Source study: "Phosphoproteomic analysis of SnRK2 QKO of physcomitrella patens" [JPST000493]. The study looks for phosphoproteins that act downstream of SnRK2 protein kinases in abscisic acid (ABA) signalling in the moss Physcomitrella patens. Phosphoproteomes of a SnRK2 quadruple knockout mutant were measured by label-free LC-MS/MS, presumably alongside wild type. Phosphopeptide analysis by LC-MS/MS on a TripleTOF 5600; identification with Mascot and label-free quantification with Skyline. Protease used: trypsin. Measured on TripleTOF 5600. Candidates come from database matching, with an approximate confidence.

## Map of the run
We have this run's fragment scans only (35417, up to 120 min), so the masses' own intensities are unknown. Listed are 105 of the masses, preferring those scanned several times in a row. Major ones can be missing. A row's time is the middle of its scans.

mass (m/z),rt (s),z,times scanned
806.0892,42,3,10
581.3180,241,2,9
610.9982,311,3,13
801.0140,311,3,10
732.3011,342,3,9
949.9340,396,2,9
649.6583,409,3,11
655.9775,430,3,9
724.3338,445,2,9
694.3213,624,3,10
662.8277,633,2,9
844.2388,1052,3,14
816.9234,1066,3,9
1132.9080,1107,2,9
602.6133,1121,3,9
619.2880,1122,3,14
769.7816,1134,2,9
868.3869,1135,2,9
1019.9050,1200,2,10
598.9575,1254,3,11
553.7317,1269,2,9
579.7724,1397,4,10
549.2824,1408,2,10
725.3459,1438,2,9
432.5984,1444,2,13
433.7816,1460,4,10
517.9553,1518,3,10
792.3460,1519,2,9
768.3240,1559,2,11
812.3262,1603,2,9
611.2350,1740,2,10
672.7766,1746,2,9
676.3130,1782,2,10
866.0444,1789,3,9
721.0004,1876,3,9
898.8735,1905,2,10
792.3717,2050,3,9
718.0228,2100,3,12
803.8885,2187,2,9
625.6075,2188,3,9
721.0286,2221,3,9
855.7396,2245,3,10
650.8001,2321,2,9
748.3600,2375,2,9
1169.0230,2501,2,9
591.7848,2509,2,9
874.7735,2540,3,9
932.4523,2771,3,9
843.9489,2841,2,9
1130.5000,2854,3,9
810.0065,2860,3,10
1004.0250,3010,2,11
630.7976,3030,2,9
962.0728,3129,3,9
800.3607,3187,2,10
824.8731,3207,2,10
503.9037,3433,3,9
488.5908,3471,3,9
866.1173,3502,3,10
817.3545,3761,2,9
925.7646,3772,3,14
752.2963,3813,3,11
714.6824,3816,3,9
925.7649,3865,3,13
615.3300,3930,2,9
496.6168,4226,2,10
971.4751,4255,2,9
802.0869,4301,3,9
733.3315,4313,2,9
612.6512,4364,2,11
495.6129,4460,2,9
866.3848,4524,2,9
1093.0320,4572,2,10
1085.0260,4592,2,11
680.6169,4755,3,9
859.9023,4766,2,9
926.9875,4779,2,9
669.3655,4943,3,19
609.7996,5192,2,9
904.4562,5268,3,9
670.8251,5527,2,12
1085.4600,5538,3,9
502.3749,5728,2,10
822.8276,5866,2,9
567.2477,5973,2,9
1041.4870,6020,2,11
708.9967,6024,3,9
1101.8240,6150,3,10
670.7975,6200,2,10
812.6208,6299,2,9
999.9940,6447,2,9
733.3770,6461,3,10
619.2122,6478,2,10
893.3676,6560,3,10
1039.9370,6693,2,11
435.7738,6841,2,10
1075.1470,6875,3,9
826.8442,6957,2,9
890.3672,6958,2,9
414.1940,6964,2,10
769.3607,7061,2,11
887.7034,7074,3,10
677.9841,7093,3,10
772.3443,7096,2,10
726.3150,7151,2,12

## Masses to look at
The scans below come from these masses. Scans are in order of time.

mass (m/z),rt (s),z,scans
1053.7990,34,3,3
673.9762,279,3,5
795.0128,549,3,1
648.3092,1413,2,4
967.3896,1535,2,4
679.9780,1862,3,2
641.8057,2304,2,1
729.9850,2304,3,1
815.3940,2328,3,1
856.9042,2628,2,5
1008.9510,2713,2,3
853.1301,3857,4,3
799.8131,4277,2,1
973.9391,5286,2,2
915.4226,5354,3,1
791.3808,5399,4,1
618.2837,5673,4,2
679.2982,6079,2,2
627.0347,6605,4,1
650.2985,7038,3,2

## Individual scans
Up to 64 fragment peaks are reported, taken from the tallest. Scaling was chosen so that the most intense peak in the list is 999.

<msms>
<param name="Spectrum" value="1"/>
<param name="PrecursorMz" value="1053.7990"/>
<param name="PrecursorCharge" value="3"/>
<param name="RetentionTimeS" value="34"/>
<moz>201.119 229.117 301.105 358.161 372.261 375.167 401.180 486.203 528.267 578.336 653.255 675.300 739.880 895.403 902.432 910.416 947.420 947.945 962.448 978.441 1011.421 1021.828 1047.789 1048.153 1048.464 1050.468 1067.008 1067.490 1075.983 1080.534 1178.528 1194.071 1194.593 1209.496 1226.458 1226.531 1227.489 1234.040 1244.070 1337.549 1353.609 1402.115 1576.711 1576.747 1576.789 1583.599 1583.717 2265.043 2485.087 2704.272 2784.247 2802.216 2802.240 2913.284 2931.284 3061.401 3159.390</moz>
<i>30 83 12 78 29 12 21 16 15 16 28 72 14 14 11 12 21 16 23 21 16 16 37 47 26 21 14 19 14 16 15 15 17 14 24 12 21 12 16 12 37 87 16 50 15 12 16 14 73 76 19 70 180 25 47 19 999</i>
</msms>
Likeliest peptide: VEEPGYGYDQQTSEPTSLESGTQHS[Phospho]PKK
Confidence: 85%
Next best: other (15%)
Peak assignments:
* 3159.39 = parent
* 229.12 = b2
* 358.16 = b3
* 2704.27 = y25-98
* 2485.09 = y22
* 675.30 = b6
* 2802.22 = y25
* 1576.75 = y14
* 2931.28 = y26
* 1047.79 = parent-18^3+
* 372.26 = y3
* 653.26 = PGYGYD internal
* 2913.28 = y26-18
* 962.45 = y8
* 947.42 = y17^2+
* 2784.25 = y25-18
* 578.34 = y5-98
* 1080.53 = y10-98
* 1178.53 = y10
* 1194.07 = y22-98^2+
* 528.27 = PTSLE internal
* 739.88 = y14-98^2+
* 2265.04 = y20
* 375.17 = PGYG internal
* 1234.04 = y22-18^2+

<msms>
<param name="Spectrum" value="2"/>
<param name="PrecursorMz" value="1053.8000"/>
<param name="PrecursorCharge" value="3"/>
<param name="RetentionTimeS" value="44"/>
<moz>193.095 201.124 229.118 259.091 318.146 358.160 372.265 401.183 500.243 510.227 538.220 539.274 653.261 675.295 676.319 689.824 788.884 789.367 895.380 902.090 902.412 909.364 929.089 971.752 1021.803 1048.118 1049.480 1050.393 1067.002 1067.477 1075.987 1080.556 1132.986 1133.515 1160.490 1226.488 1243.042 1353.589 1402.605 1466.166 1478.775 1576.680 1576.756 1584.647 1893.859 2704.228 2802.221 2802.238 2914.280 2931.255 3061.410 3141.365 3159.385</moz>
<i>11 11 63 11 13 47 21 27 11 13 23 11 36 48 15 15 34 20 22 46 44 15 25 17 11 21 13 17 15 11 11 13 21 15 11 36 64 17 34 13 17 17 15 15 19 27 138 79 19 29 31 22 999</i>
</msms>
The same precursor as scan 1 and at about the same time. The peaks in common include scan 1's b2, b3, b6, y3, y14, y25 and y26.
Likeliest peptide: VEEPGYGYDQQTSEPTSLESGTQHS[Phospho]PKK
Confidence: 90%
Peak assignments:
* 3159.39 = parent
* 2802.22 = y25
* 1243.04 = y22^2+
* 229.12 = b2
* 675.30 = b6
* 358.16 = b3
* 653.26 = PGYGYD internal
* 788.88 = y14^2+
* 2931.26 = y26
* 2704.23 = y25-98
* 895.38 = b8
* 1132.99 = y20^2+
* 372.27 = y3
* 1048.12 = parent-17^3+
* 1893.86 = y17
* 2914.28 = y26-17
* 1478.78 = y14-98
* 676.32 = y5
* 689.82 = y12^2+
* 1576.76 = y14
* 1049.48 = y9
* 1080.56 = y10-98
* 1466.17 = y26^2+
* 318.15 = PGY internal
* 201.12 = a2
* 1160.49 = y10-18

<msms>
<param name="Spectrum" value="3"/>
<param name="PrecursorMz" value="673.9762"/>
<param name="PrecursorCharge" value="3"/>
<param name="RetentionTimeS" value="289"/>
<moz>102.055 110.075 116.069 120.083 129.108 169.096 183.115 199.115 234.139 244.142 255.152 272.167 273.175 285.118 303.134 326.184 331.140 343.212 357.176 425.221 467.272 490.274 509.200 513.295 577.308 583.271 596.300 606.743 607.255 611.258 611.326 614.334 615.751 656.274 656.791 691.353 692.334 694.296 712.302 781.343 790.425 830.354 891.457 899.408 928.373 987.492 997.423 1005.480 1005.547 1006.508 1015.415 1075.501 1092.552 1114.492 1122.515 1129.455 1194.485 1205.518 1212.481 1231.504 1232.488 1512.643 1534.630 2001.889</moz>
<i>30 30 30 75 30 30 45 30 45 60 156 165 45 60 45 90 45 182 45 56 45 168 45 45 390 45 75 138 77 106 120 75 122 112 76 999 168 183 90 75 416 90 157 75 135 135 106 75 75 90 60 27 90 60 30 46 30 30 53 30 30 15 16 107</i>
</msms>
Likeliest peptide: RSS[Phospho]TVTSESNTVNSFAPR
Confidence: 60%
Next best: RSST[Phospho]VTSESNTVNSFAPR (30%); RS[Phospho]STVTSESNTVNSFAPR (10%)
Too few site-determining ions to place the modification firmly.
Peak assignments for the leading candidate:
* 691.35 = y6
* 790.43 = y7
* 577.31 = y5
* 694.30 = b6-18
* 343.21 = y3
* 490.27 = y4
* 272.17 = y2
* 891.46 = y8
* 606.74 = b11-18^2+
* 928.37 = b8
* 987.49 = y9-18
* 615.75 = b11^2+
* 656.27 = b12-18^2+
* 611.26 = b5
* 830.35 = b15-18^2+
* 1092.55 = y10
* 326.18 = y3-17
* 712.30 = b6
* 120.08 = imm F
* 614.33 = b6-98
* 244.14 = b2
* 1015.42 = b9
* 1212.48 = b11-18
* 1129.46 = b10
* 102.06 = imm E
* 169.10 = AP internal
* 1075.50 = y10-17
* 1512.64 = b14-18

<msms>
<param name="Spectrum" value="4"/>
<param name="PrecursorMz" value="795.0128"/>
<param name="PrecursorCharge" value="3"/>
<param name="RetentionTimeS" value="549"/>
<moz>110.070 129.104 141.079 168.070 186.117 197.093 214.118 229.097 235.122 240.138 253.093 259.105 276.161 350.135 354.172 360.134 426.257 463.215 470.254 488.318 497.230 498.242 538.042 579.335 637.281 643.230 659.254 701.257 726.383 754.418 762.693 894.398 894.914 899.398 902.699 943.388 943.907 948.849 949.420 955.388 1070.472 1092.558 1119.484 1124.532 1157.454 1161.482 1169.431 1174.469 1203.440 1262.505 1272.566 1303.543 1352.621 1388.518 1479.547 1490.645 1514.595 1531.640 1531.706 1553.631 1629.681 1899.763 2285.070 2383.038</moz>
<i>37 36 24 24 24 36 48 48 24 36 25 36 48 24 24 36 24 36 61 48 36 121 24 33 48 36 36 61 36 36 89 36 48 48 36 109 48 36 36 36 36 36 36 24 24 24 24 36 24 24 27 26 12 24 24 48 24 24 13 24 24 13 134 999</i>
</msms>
Likeliest peptide: VNFHPHDS[Phospho]EEELDHEVIEK
Confidence: 90%
Peak assignments:
* 498.24 = b4
* 943.39 = y15^2+
* 470.25 = a4
* 701.26 = b11^2+
* 214.12 = b2
* 276.16 = y2
* 110.07 = imm H
* 894.40 = y15-98^2+
* 129.10 = y1-18
* 197.09 = b2-17
* 754.42 = y6
* 1174.47 = b10-98
* 1303.54 = b11-98
* 186.12 = y3-18^2+
* 1514.60 = b12
* 1531.64 = b13-98
* 1352.62 = y11-17

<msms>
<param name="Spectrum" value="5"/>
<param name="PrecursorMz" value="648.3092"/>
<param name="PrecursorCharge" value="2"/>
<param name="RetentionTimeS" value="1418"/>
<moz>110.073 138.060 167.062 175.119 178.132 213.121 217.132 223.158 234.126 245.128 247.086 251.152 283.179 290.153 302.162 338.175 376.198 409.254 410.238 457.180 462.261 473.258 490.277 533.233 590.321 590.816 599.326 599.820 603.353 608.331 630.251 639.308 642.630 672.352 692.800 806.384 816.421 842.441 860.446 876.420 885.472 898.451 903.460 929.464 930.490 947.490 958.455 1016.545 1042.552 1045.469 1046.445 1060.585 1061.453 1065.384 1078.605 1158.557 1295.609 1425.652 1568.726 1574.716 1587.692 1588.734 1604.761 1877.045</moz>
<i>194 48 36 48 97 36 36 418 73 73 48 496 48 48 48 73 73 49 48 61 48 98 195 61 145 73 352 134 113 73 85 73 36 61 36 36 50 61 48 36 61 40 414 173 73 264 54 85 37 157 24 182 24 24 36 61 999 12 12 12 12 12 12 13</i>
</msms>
Likeliest peptide: HLSS[Phospho]TSLPFAR
Confidence: 40%
Next best: HLSSTS[Phospho]LPFAR (25%); HLSST[Phospho]SLPFAR (20%); HLS[Phospho]STSLPFAR (15%)
Too few site-determining ions to place the modification firmly.
Peak assignments for the leading candidate:
* 1295.61 = parent
* 251.15 = b2
* 223.16 = a2
* 599.33 = parent-98^2+
* 947.49 = y9-98
* 490.28 = y4
* 110.07 = imm H
* 1060.59 = y10-98
* 1045.47 = y9
* 603.35 = y5
* 473.26 = y4-17
* 376.20 = y3-17
* 245.13 = PF internal
* 639.31 = parent-18^2+
* 1158.56 = y10
* 958.46 = y8
* 175.12 = y1
* 217.13 = PF-28 internal

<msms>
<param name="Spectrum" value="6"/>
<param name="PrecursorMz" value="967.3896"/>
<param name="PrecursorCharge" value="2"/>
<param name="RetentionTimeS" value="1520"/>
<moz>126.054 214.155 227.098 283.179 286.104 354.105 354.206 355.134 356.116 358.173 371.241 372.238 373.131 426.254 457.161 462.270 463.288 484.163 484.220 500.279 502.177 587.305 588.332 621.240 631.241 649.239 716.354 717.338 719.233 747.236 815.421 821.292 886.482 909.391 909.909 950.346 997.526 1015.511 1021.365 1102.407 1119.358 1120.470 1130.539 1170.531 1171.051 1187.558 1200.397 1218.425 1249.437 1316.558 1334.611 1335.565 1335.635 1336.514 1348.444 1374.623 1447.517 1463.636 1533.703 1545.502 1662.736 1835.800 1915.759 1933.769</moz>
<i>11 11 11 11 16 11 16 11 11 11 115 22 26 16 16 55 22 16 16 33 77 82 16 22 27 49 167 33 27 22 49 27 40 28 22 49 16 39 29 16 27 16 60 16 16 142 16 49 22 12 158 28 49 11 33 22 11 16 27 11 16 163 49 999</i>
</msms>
Likeliest peptide: S[Phospho]SESEFGDEAVESEPVR
Confidence: 50%
Next best: SSES[Phospho]EFGDEAVESEPVR (25%); SS[Phospho]ESEFGDEAVESEPVR (20%)
Too few site-determining ions to place the modification firmly.
Peak assignments for the leading candidate:
* 1933.77 = parent
* 716.35 = y6
* 1334.61 = y12
* 1187.56 = y11
* 371.24 = y3
* 587.31 = y5
* 502.18 = b5-98
* 1130.54 = y10
* 649.24 = b6-98
* 950.35 = b9-98
* 1218.43 = b11
* 815.42 = y7
* 1015.51 = y9
* 500.28 = y4
* 1021.37 = b10-98
* 719.23 = a6
* 821.29 = b8-98
* 1119.36 = b10
* 373.13 = b4-98
* 747.24 = b6
* 286.10 = b3-98
* 1170.53 = y11-17
* 1200.40 = b11-18
* 1463.64 = y13
* 1662.74 = y15-17
* 1545.50 = b14-18
* 1336.51 = b13-98

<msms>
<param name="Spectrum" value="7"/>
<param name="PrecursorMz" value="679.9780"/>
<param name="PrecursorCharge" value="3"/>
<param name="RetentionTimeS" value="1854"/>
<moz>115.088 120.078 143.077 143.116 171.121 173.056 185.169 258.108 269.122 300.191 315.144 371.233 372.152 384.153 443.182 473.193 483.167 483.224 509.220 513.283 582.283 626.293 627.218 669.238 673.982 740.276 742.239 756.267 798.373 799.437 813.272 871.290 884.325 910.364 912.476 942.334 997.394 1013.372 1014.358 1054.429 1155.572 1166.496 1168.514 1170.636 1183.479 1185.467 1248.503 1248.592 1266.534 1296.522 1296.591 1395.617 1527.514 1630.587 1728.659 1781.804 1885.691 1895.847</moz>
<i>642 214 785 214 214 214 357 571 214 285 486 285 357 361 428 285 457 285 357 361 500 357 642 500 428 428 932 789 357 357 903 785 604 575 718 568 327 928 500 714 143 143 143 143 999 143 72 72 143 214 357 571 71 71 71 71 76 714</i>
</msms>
Likeliest peptide: AADGQTVVIGLAADSGC[Glutathione]GK
Confidence: 85%
Next best: other (15%)
Peak assignments:
* 1183.48 = y10
* 1013.37 = y8
* 756.27 = y5
* 871.29 = y6
* 912.48 = b10
* 1895.85 = y17
* 115.09 = a2
* 258.11 = b3
* 1395.62 = y12
* 942.33 = y7
* 669.24 = y4
* 443.18 = b5
* 673.98 = parent-18^3+
* 372.15 = ADGQ internal
* 798.37 = y14^2+
* 300.19 = TVV internal

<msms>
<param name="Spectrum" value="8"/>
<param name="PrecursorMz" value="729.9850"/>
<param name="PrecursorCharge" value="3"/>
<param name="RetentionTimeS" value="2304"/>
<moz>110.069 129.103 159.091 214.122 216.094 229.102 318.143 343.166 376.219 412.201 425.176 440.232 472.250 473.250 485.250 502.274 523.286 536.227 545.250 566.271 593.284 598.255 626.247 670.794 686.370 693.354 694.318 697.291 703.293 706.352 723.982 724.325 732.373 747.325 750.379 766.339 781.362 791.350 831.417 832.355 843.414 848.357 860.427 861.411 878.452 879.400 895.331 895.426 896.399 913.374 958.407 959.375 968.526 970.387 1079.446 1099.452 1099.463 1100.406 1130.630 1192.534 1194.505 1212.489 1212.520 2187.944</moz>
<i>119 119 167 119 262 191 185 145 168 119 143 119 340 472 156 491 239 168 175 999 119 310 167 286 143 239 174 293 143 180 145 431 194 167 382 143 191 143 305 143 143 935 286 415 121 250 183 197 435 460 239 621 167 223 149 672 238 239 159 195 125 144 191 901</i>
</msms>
Likeliest peptide: TNSDAHASEWLQGTS[Phospho]FTQK
Confidence: 70%
Next best: TNSDAHASEWLQGT[Phospho]SFTQK (25%)
Too few site-determining ions to place the modification firmly.
Peak assignments for the leading candidate:
* 848.36 = y7
* 1099.45 = b10
* 959.38 = y8-17
* 913.37 = b9
* 750.38 = y7-98
* 598.26 = b11-17^2+
* 697.29 = b7
* 670.79 = b12^2+
* 216.09 = b2
* 523.29 = y4
* 693.35 = y6-98
* 958.41 = y8-18
* 1212.52 = b11
* 545.25 = y9^2+
* 376.22 = y3
* 626.25 = b6
* 159.09 = imm W
* 485.25 = WLQG internal
* 723.98 = parent-18^3+
* 425.18 = HASE internal
* 1194.51 = b11-18
* 878.45 = y8-98
* 110.07 = imm H
* 129.10 = y1-18

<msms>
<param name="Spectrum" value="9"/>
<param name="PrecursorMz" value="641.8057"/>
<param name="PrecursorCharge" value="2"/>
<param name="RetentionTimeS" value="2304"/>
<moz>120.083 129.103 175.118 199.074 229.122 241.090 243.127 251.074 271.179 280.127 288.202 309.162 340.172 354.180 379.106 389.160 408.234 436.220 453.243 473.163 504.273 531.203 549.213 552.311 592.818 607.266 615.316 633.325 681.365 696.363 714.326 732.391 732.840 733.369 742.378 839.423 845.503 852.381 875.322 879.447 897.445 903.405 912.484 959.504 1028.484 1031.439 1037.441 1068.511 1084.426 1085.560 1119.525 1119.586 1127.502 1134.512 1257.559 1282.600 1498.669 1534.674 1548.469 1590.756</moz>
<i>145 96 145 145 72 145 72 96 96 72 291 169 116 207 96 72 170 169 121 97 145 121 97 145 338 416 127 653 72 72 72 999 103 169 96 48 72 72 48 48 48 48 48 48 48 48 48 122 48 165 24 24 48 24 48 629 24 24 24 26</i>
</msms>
Likeliest peptide: VGS[Phospho]NLVESEIR
Confidence: 99%
Peak assignments:
* 732.39 = y6
* 633.33 = y5
* 1282.60 = parent
* 592.82 = parent-98^2+
* 288.20 = y2
* 1085.56 = y10-98
* 175.12 = y1
* 504.27 = y4
* 552.31 = b6-98
* 615.32 = y5-18
* 453.24 = b5-98
* 129.10 = a2
* 271.18 = y2-17
* 681.37 = b7-98
* 897.45 = b9-98
* 959.50 = y8

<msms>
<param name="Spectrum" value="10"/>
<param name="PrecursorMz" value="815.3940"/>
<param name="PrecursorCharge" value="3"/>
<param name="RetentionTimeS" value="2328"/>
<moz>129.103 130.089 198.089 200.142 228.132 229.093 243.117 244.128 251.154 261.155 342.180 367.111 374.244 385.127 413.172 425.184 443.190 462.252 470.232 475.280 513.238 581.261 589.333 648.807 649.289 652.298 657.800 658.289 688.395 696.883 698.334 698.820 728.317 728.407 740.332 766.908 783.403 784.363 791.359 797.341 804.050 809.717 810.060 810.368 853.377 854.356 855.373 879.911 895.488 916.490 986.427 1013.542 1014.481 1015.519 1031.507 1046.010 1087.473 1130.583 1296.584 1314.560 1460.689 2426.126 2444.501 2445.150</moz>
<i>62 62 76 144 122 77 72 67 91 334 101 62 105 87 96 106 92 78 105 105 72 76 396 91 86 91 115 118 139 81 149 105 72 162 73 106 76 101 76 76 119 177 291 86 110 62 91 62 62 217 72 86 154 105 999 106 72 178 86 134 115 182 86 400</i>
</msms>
Likeliest peptide: NLNQQADSIDNTVDNNVNTINK
Confidence: 99%
Peak assignments:
* 1031.51 = y9
* 589.33 = y5
* 261.16 = y2
* 916.49 = y8
* 1130.58 = y10
* 809.72 = parent-17^3+
* 1014.48 = y9-17
* 200.14 = a2
* 688.40 = y6
* 228.13 = b2
* 1460.69 = y13
* 853.38 = b8-18
* 374.24 = y3
* 470.23 = b4
* 475.28 = y4
* 342.18 = b3
* 784.36 = b7
* 443.19 = QQAD internal
* 652.30 = b6-17
* 1296.58 = b12-18
* 229.09 = NN internal
* 581.26 = b5-17
* 244.13 = y2-17
* 129.10 = y1-18
* 130.09 = y1-17
* 854.36 = b8-17
* 879.91 = y16-17^2+

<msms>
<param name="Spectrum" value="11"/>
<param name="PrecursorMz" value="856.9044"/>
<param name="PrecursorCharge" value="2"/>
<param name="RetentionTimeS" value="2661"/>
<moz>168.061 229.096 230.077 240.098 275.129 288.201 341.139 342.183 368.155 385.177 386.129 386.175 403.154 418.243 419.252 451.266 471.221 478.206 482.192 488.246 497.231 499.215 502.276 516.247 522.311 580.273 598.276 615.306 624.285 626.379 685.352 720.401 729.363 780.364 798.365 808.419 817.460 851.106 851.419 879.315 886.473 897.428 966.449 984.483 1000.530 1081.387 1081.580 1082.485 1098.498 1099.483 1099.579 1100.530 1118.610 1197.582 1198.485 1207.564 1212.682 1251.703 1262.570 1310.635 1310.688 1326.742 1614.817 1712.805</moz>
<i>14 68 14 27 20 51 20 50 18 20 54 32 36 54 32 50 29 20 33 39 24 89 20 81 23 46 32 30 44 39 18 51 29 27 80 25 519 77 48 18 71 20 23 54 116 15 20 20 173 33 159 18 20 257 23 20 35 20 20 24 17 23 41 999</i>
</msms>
Likeliest peptide: SSNNIVNS[Phospho]PPTAYLR
Confidence: 99%
Peak assignments:
* 1712.81 = parent
* 817.46 = y7
* 1197.58 = y10
* 1098.50 = y9
* 1099.58 = y10-98
* 1000.53 = y9-98
* 499.22 = b5-17
* 516.25 = b5
* 798.37 = b8-98
* 886.47 = y8-98
* 386.13 = b4-17
* 720.40 = y6
* 288.20 = y2
* 451.27 = y3
* 488.25 = a5
* 403.15 = b4
* 1212.68 = y11-98
* 598.28 = b6-17
* 615.31 = b6
* 729.36 = b7
* 1310.64 = y11
* 522.31 = y4
* 966.45 = y8-18
* 1326.74 = y12-98
* 879.32 = b8-17

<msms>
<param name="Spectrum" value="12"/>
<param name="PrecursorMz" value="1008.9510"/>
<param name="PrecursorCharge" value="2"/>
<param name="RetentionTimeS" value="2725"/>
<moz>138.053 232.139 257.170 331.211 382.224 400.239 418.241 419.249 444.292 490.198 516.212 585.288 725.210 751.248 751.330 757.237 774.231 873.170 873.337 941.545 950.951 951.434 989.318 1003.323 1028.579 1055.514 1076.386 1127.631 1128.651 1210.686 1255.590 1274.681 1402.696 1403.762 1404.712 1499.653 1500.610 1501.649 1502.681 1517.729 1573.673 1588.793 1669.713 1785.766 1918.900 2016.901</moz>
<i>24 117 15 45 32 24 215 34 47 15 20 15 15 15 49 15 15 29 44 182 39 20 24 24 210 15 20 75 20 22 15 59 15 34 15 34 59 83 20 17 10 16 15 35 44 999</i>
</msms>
Likeliest peptide: S[Phospho]SSSANEM[Oxidation]VSPSDVVLVGR
Confidence: 30%
Next best: SSSS[Phospho]ANEM[Oxidation]VSPSDVVLVGR (25%); SSS[Phospho]SANEM[Oxidation]VSPSDVVLVGR (20%); SS[Phospho]SSANEM[Oxidation]VSPSDVVLVGR (20%)
Too few site-determining ions to place the modification firmly.
Peak assignments for the leading candidate:
* 2016.90 = parent
* 1028.58 = y10
* 941.55 = y9
* 232.14 = y2
* 1127.63 = y11
* 1274.68 = y12
* 444.29 = y4
* 331.21 = y3
* 1785.77 = b17
* 989.32 = b9
* 1210.69 = y12-64
* 516.21 = b6-98
* 1588.79 = y15
* 490.20 = NEM[Oxidation]V internal
* 725.21 = b7-18

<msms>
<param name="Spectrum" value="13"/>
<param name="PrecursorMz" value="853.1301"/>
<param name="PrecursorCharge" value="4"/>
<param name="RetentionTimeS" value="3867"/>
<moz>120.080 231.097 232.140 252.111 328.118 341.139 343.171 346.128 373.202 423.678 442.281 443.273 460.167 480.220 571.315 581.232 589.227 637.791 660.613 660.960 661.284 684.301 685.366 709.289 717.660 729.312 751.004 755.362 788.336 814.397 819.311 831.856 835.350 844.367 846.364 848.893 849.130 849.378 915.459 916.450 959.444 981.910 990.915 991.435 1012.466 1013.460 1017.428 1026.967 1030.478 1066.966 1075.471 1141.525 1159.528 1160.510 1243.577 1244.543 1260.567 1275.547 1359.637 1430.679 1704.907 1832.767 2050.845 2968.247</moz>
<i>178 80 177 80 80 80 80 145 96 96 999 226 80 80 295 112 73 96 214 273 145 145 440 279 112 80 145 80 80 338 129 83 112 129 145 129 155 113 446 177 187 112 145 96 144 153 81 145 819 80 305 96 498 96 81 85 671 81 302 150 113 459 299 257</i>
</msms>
Likeliest peptide: HNDDVQHIWESNADGNFAVTEDTENEPLGR
Confidence: 99%
Peak assignments:
* 442.28 = y4
* 1030.48 = y9
* 1260.57 = y11
* 1159.53 = y10
* 1832.77 = b16
* 915.46 = y8
* 685.37 = y6
* 814.40 = y7
* 1075.47 = b19^2+
* 1359.64 = y12
* 2050.85 = b18
* 571.32 = y5
* 709.29 = b6
* 2968.25 = b26
* 660.61 = b17^3+
* 959.44 = b8
* 120.08 = imm F
* 232.14 = y2
* 1013.46 = y9-17
* 1430.68 = y13
* 346.13 = TED internal
* 684.30 = b18^3+
* 751.00 = b20^3+
* 846.36 = b7
* 1012.47 = y9-18
* 581.23 = b5
* 981.91 = b17-17^2+
* 423.68 = b7^2+
* 637.79 = b10^2+
* 1141.53 = y10-18
* 1017.43 = b18-17^2+
* 231.10 = TE internal
* 252.11 = b2
* 460.17 = DTEN internal
* 480.22 = b8^2+
* 729.31 = b12-18^2+
* 1066.97 = b19-17^2+

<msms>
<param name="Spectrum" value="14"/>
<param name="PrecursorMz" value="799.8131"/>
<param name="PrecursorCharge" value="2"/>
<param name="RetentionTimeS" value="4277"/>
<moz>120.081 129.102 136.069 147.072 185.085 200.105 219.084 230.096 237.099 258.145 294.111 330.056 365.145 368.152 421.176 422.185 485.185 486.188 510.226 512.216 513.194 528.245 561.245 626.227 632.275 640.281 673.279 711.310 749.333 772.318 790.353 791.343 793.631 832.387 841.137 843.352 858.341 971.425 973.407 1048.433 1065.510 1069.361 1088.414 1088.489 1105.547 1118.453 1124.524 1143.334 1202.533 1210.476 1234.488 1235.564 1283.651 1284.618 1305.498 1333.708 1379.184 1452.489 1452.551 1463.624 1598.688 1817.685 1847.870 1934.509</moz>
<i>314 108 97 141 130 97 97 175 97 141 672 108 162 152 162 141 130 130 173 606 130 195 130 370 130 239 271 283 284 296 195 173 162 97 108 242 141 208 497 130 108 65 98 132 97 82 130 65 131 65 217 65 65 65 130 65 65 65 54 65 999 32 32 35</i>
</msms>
Likeliest peptide: ASSAS[Phospho]AADFAQFAM[Oxidation]Q
Confidence: 70%
Next best: ASS[Phospho]ASAADFAQFAM[Oxidation]Q (20%); AS[Phospho]SASAADFAQFAM[Oxidation]Q (10%)
Too few site-determining ions to place the modification firmly.
Peak assignments for the leading candidate:
* 294.11 = y2
* 512.22 = y4
* 973.41 = y8
* 626.23 = b7
* 120.08 = imm F
* 711.31 = y6
* 640.28 = y5
* 1234.49 = b12
* 528.25 = b7-98
* 365.15 = y3
* 1305.50 = b13
* 1452.55 = b14

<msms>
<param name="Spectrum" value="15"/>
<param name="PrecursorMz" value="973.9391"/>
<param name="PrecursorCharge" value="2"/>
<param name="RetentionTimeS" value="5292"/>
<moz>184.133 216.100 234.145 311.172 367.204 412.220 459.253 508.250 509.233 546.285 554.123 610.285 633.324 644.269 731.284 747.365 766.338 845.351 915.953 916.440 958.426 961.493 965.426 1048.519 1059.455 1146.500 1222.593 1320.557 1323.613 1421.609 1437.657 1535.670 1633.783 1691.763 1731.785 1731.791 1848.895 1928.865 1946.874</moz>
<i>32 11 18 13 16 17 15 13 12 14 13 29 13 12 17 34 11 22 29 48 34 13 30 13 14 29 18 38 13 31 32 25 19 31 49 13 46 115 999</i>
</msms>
Likeliest peptide: QSPVNTSSSTLNSSGS[Phospho]VSK
Confidence: 65%
Next best: QSPVNTSSSTLNSS[Phospho]GSVSK (30%)
Too few site-determining ions to place the modification firmly.
Peak assignments for the leading candidate:
* 1946.87 = parent
* 1731.79 = y17
* 1320.56 = y13
* 747.37 = y8-98
* 958.43 = y9
* 1437.66 = y15-98
* 1421.61 = y14
* 965.43 = parent-17^2+
* 1146.50 = y11
* 610.29 = b6-17
* 1535.67 = y15
* 845.35 = y8
* 1633.78 = y17-98
* 1222.59 = y13-98
* 234.15 = y2
* 412.22 = b4
* 731.28 = y7
* 459.25 = y5-98
* 546.29 = y6-98
* 1059.46 = y10
* 633.32 = y7-98
* 311.17 = PVN internal
* 1048.52 = y11-98
* 508.25 = b5-18
* 961.49 = y10-98
* 1323.61 = y14-98
* 509.23 = b5-17
* 644.27 = y6
* 216.10 = b2

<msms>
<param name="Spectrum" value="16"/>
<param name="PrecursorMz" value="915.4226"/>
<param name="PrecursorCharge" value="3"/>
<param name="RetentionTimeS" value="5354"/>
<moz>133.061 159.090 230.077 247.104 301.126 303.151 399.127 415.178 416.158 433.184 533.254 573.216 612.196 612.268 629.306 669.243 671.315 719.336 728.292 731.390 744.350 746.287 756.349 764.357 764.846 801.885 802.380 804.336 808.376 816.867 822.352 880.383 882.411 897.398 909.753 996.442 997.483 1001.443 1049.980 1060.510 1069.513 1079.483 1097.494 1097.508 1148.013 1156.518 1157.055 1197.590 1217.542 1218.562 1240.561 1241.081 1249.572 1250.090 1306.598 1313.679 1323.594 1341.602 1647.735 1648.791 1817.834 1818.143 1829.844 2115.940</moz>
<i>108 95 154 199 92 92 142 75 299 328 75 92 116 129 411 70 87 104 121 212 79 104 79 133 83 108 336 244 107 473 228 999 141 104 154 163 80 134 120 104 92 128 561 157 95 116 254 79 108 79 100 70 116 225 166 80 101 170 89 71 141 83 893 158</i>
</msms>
Likeliest peptide: YRPSSQYNTPFWTTNQGSPVWNN
Confidence: 90%
Peak assignments:
* 629.31 = y5
* 433.18 = y3
* 416.16 = y3-17
* 247.10 = y2
* 1341.60 = b11
* 1306.60 = b22^2+
* 996.44 = b8
* 2115.94 = b18
* 1097.51 = b9
* 909.75 = parent-17^3+
* 230.08 = y2-17
* 882.41 = b7
* 764.36 = b12^2+
* 612.27 = y5-17
* 1079.48 = b9-18
* 1049.98 = b18-17^2+
* 1156.52 = b20^2+
* 1249.57 = b21^2+
* 133.06 = y1
* 1217.54 = y11
* 719.34 = b6
* 1323.59 = b11-18
* 1240.56 = b21-18^2+
* 1148.01 = b20-17^2+
* 159.09 = imm W
* 1647.74 = y14
* 671.32 = b11^2+
* 1241.08 = b21-17^2+

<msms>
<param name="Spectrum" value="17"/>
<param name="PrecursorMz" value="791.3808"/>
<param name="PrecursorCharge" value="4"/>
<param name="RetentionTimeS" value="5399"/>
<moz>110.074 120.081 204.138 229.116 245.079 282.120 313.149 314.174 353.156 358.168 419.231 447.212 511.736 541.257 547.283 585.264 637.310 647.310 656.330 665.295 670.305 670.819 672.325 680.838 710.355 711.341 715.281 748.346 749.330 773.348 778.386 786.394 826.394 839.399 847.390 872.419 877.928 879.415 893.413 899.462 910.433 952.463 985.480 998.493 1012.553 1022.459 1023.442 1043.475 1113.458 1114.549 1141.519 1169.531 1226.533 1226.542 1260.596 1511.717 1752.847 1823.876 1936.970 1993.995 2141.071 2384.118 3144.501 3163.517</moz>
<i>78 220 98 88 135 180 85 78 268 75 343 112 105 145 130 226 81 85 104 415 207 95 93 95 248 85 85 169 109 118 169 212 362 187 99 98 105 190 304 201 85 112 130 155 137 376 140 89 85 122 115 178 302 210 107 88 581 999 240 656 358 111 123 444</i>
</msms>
Likeliest peptide: GSHAPSGALDEFGIATGVEREELEYQSQGK
Confidence: 99%
Peak assignments:
* 1823.88 = y16
* 1994.00 = y18
* 1752.85 = y15
* 665.30 = b8
* 1022.46 = b11
* 826.39 = y14^2+
* 2141.07 = y19
* 419.23 = y4
* 893.41 = b10
* 353.16 = b4
* 710.36 = y6
* 1936.97 = y17
* 585.26 = b12^2+
* 120.08 = imm F
* 1226.54 = b13
* 670.31 = b14^2+
* 839.40 = y7
* 282.12 = b3
* 1169.53 = b12
* 748.35 = y12^2+
* 778.39 = b9
* 541.26 = y9^2+
* 245.08 = DE internal
* 547.28 = y5
* 952.46 = y8
* 447.21 = b10^2+
* 511.74 = b11^2+
* 204.14 = y2
* 1511.72 = b16
* 313.15 = APSG internal
* 637.31 = a8
* 110.07 = imm H

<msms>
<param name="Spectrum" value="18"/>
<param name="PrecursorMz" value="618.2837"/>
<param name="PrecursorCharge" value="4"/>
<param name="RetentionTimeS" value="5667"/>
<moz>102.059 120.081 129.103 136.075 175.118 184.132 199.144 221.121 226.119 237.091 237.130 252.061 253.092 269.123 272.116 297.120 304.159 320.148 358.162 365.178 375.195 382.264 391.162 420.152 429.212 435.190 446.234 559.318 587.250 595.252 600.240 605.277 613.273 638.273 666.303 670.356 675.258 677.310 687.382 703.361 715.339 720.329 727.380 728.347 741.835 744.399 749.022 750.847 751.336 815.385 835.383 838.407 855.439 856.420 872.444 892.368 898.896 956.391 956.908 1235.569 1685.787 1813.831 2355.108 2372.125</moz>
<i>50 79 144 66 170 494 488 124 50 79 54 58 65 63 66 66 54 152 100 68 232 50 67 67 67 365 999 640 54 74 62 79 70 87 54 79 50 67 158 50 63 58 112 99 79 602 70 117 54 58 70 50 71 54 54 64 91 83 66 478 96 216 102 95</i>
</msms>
Likeliest peptide: KTSGSGS[Phospho]QHDRETFQGQIAAER
Confidence: 30%
Next best: KTSGS[Phospho]GSQHDRETFQGQIAAER (25%); KT[Phospho]SGSGSQHDRETFQGQIAAER (20%); KTS[Phospho]GSGSQHDRETFQGQIAAER (20%)
Too few site-determining ions to place the modification firmly.
Peak assignments for the leading candidate:
* 446.23 = y4
* 559.32 = y5
* 744.40 = y7
* 375.20 = y3
* 1813.83 = b17-98
* 175.12 = y1
* 687.38 = y6
* 750.85 = b14-98^2+
* 727.38 = y7-17
* 1685.79 = b16-98
* 956.39 = b17^2+
* 670.36 = y6-17
* 120.08 = imm F
* 595.25 = b16^3+
* 855.44 = y8-17
* 429.21 = y4-17
* 677.31 = b13-98^2+
* 253.09 = HD internal
* 892.37 = b16^2+
* 715.34 = b8-98
* 872.44 = y8
* 304.16 = y2
* 703.36 = y12^2+

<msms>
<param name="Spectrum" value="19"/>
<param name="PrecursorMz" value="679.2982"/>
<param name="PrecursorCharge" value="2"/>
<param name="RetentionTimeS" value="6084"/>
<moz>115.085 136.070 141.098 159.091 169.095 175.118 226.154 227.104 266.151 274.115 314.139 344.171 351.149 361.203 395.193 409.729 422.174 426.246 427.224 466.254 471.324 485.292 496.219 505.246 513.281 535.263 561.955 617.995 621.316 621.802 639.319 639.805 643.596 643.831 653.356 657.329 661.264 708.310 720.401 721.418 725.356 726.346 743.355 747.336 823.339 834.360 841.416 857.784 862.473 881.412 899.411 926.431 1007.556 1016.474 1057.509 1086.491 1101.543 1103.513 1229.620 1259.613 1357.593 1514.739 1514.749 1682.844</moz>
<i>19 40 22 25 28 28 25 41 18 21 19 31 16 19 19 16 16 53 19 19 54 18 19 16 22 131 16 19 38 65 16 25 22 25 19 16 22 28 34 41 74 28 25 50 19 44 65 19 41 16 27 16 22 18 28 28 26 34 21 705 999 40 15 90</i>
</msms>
Likeliest peptide: RSLSS[Phospho]PDSSWR
Confidence: 50%
Next best: RSLS[Phospho]SPDSSWR (45%)
Too few site-determining ions to place the modification firmly.
Peak assignments for the leading candidate:
* 1357.59 = parent
* 535.26 = y4
* 725.36 = b7-98
* 426.25 = b4-18
* 747.34 = y6
* 1103.51 = y10-98
* 344.17 = y2-17
* 708.31 = b6
* 175.12 = y1
* 899.41 = b9-98
* 159.09 = imm W
* 513.28 = b5-98
* 361.20 = y2
* 427.22 = b4-17
* 823.34 = b7
* 1016.47 = y9-98

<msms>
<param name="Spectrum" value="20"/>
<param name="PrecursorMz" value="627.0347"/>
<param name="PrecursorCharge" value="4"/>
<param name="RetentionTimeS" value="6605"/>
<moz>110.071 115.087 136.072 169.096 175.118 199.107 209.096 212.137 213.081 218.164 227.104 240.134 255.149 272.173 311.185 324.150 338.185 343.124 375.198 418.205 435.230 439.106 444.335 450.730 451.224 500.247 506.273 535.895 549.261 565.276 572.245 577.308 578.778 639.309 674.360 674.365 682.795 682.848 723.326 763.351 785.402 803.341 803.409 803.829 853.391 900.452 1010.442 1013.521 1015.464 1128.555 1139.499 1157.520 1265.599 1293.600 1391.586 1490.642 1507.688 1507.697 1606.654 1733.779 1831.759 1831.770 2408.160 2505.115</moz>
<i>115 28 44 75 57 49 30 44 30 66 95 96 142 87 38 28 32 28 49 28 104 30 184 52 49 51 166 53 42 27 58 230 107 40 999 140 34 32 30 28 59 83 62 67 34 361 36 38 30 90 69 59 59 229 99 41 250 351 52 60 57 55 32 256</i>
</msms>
Likeliest peptide: DSSRGS[Phospho]GRIEEHVDPEPAAYPR
Confidence: 45%
Next best: DS[Phospho]SRGSGRIEEHVDPEPAAYPR (30%); DSS[Phospho]RGSGRIEEHVDPEPAAYPR (25%)
Too few site-determining ions to place the modification firmly.
Peak assignments for the leading candidate:
* 674.36 = y6
* 900.45 = y8
* 2505.12 = parent
* 1507.69 = b14-98
* 577.31 = y5
* 1293.60 = b12-98
* 506.27 = y4
* 255.15 = y2-17
* 110.07 = imm H
* 578.78 = b11-98^2+
* 435.23 = y3
* 1391.59 = b12
* 240.13 = PAA internal
* 227.10 = PE internal
* 272.17 = y2
* 803.34 = b14^2+
* 169.10 = PA internal
* 803.41 = y7
* 1733.78 = b16-98
* 785.40 = y7-18
* 572.25 = b6-98
* 175.12 = y1
* 1831.76 = b16
* 535.90 = b14^3+
* 450.73 = y8^2+
* 500.25 = PAAYP internal
* 199.11 = PE-28 internal
* 549.26 = y10-17^2+
* 1490.64 = b13
* 418.21 = y3-17

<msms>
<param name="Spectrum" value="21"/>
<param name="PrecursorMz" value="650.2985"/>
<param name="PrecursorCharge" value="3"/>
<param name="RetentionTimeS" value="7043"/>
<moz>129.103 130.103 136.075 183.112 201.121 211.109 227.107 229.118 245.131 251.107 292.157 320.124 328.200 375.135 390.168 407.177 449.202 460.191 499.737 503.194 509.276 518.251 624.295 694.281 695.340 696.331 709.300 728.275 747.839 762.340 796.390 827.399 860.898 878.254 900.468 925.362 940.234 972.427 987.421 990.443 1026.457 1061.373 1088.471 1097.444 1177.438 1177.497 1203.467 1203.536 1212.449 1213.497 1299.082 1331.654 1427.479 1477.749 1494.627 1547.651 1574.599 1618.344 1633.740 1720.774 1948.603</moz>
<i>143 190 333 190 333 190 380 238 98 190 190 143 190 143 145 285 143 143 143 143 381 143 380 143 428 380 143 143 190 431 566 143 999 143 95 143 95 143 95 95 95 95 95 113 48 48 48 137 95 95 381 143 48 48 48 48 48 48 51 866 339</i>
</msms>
Likeliest peptide: EVPEYKDEYTADYQAK
Confidence: 99%
Peak assignments:
* 860.90 = y14^2+
* 1720.77 = y14
* 796.39 = y7
* 695.34 = y6
* 509.28 = y4
* 624.30 = y5
* 136.08 = imm Y
* 201.12 = a2
* 229.12 = b2
* 211.11 = b2-18
* 328.20 = y3-18
* 747.84 = y12^2+
* 390.17 = PEY internal
* 129.10 = y1-18
* 972.43 = b8-18
* 1203.54 = y10
* 990.44 = b8
* 1088.47 = y9

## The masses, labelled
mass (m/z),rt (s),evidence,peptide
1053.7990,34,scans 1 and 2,VEEPGYGYDQQTSEPTSLESGTQHS[Phospho]PKK
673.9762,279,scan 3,RSS[Phospho]TVTSESNTVNSFAPR (site uncertain)
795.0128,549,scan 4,VNFHPHDS[Phospho]EEELDHEVIEK
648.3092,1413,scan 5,HLSS[Phospho]TSLPFAR (site uncertain)
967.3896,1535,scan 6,S[Phospho]SESEFGDEAVESEPVR (site uncertain)
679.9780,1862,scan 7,AADGQTVVIGLAADSGC[Glutathione]GK
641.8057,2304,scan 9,VGS[Phospho]NLVESEIR
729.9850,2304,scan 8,TNSDAHASEWLQGTS[Phospho]FTQK (site uncertain)
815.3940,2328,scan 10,NLNQQADSIDNTVDNNVNTINK
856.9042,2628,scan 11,SSNNIVNS[Phospho]PPTAYLR
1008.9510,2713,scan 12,S[Phospho]SSSANEM[Oxidation]VSPSDVVLVGR (site uncertain)
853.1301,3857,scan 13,HNDDVQHIWESNADGNFAVTEDTENEPLGR
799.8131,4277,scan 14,ASSAS[Phospho]AADFAQFAM[Oxidation]Q (site uncertain)
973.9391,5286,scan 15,QSPVNTSSSTLNSSGS[Phospho]VSK (site uncertain)
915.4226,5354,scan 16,YRPSSQYNTPFWTTNQGSPVWNN
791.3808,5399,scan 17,GSHAPSGALDEFGIATGVEREELEYQSQGK
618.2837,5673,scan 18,KTSGSGS[Phospho]QHDRETFQGQIAAER (site uncertain)
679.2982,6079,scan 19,RSLSS[Phospho]PDSSWR (site uncertain)
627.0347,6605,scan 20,DSSRGS[Phospho]GRIEEHVDPEPAAYPR (site uncertain)
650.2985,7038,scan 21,EVPEYKDEYTADYQAK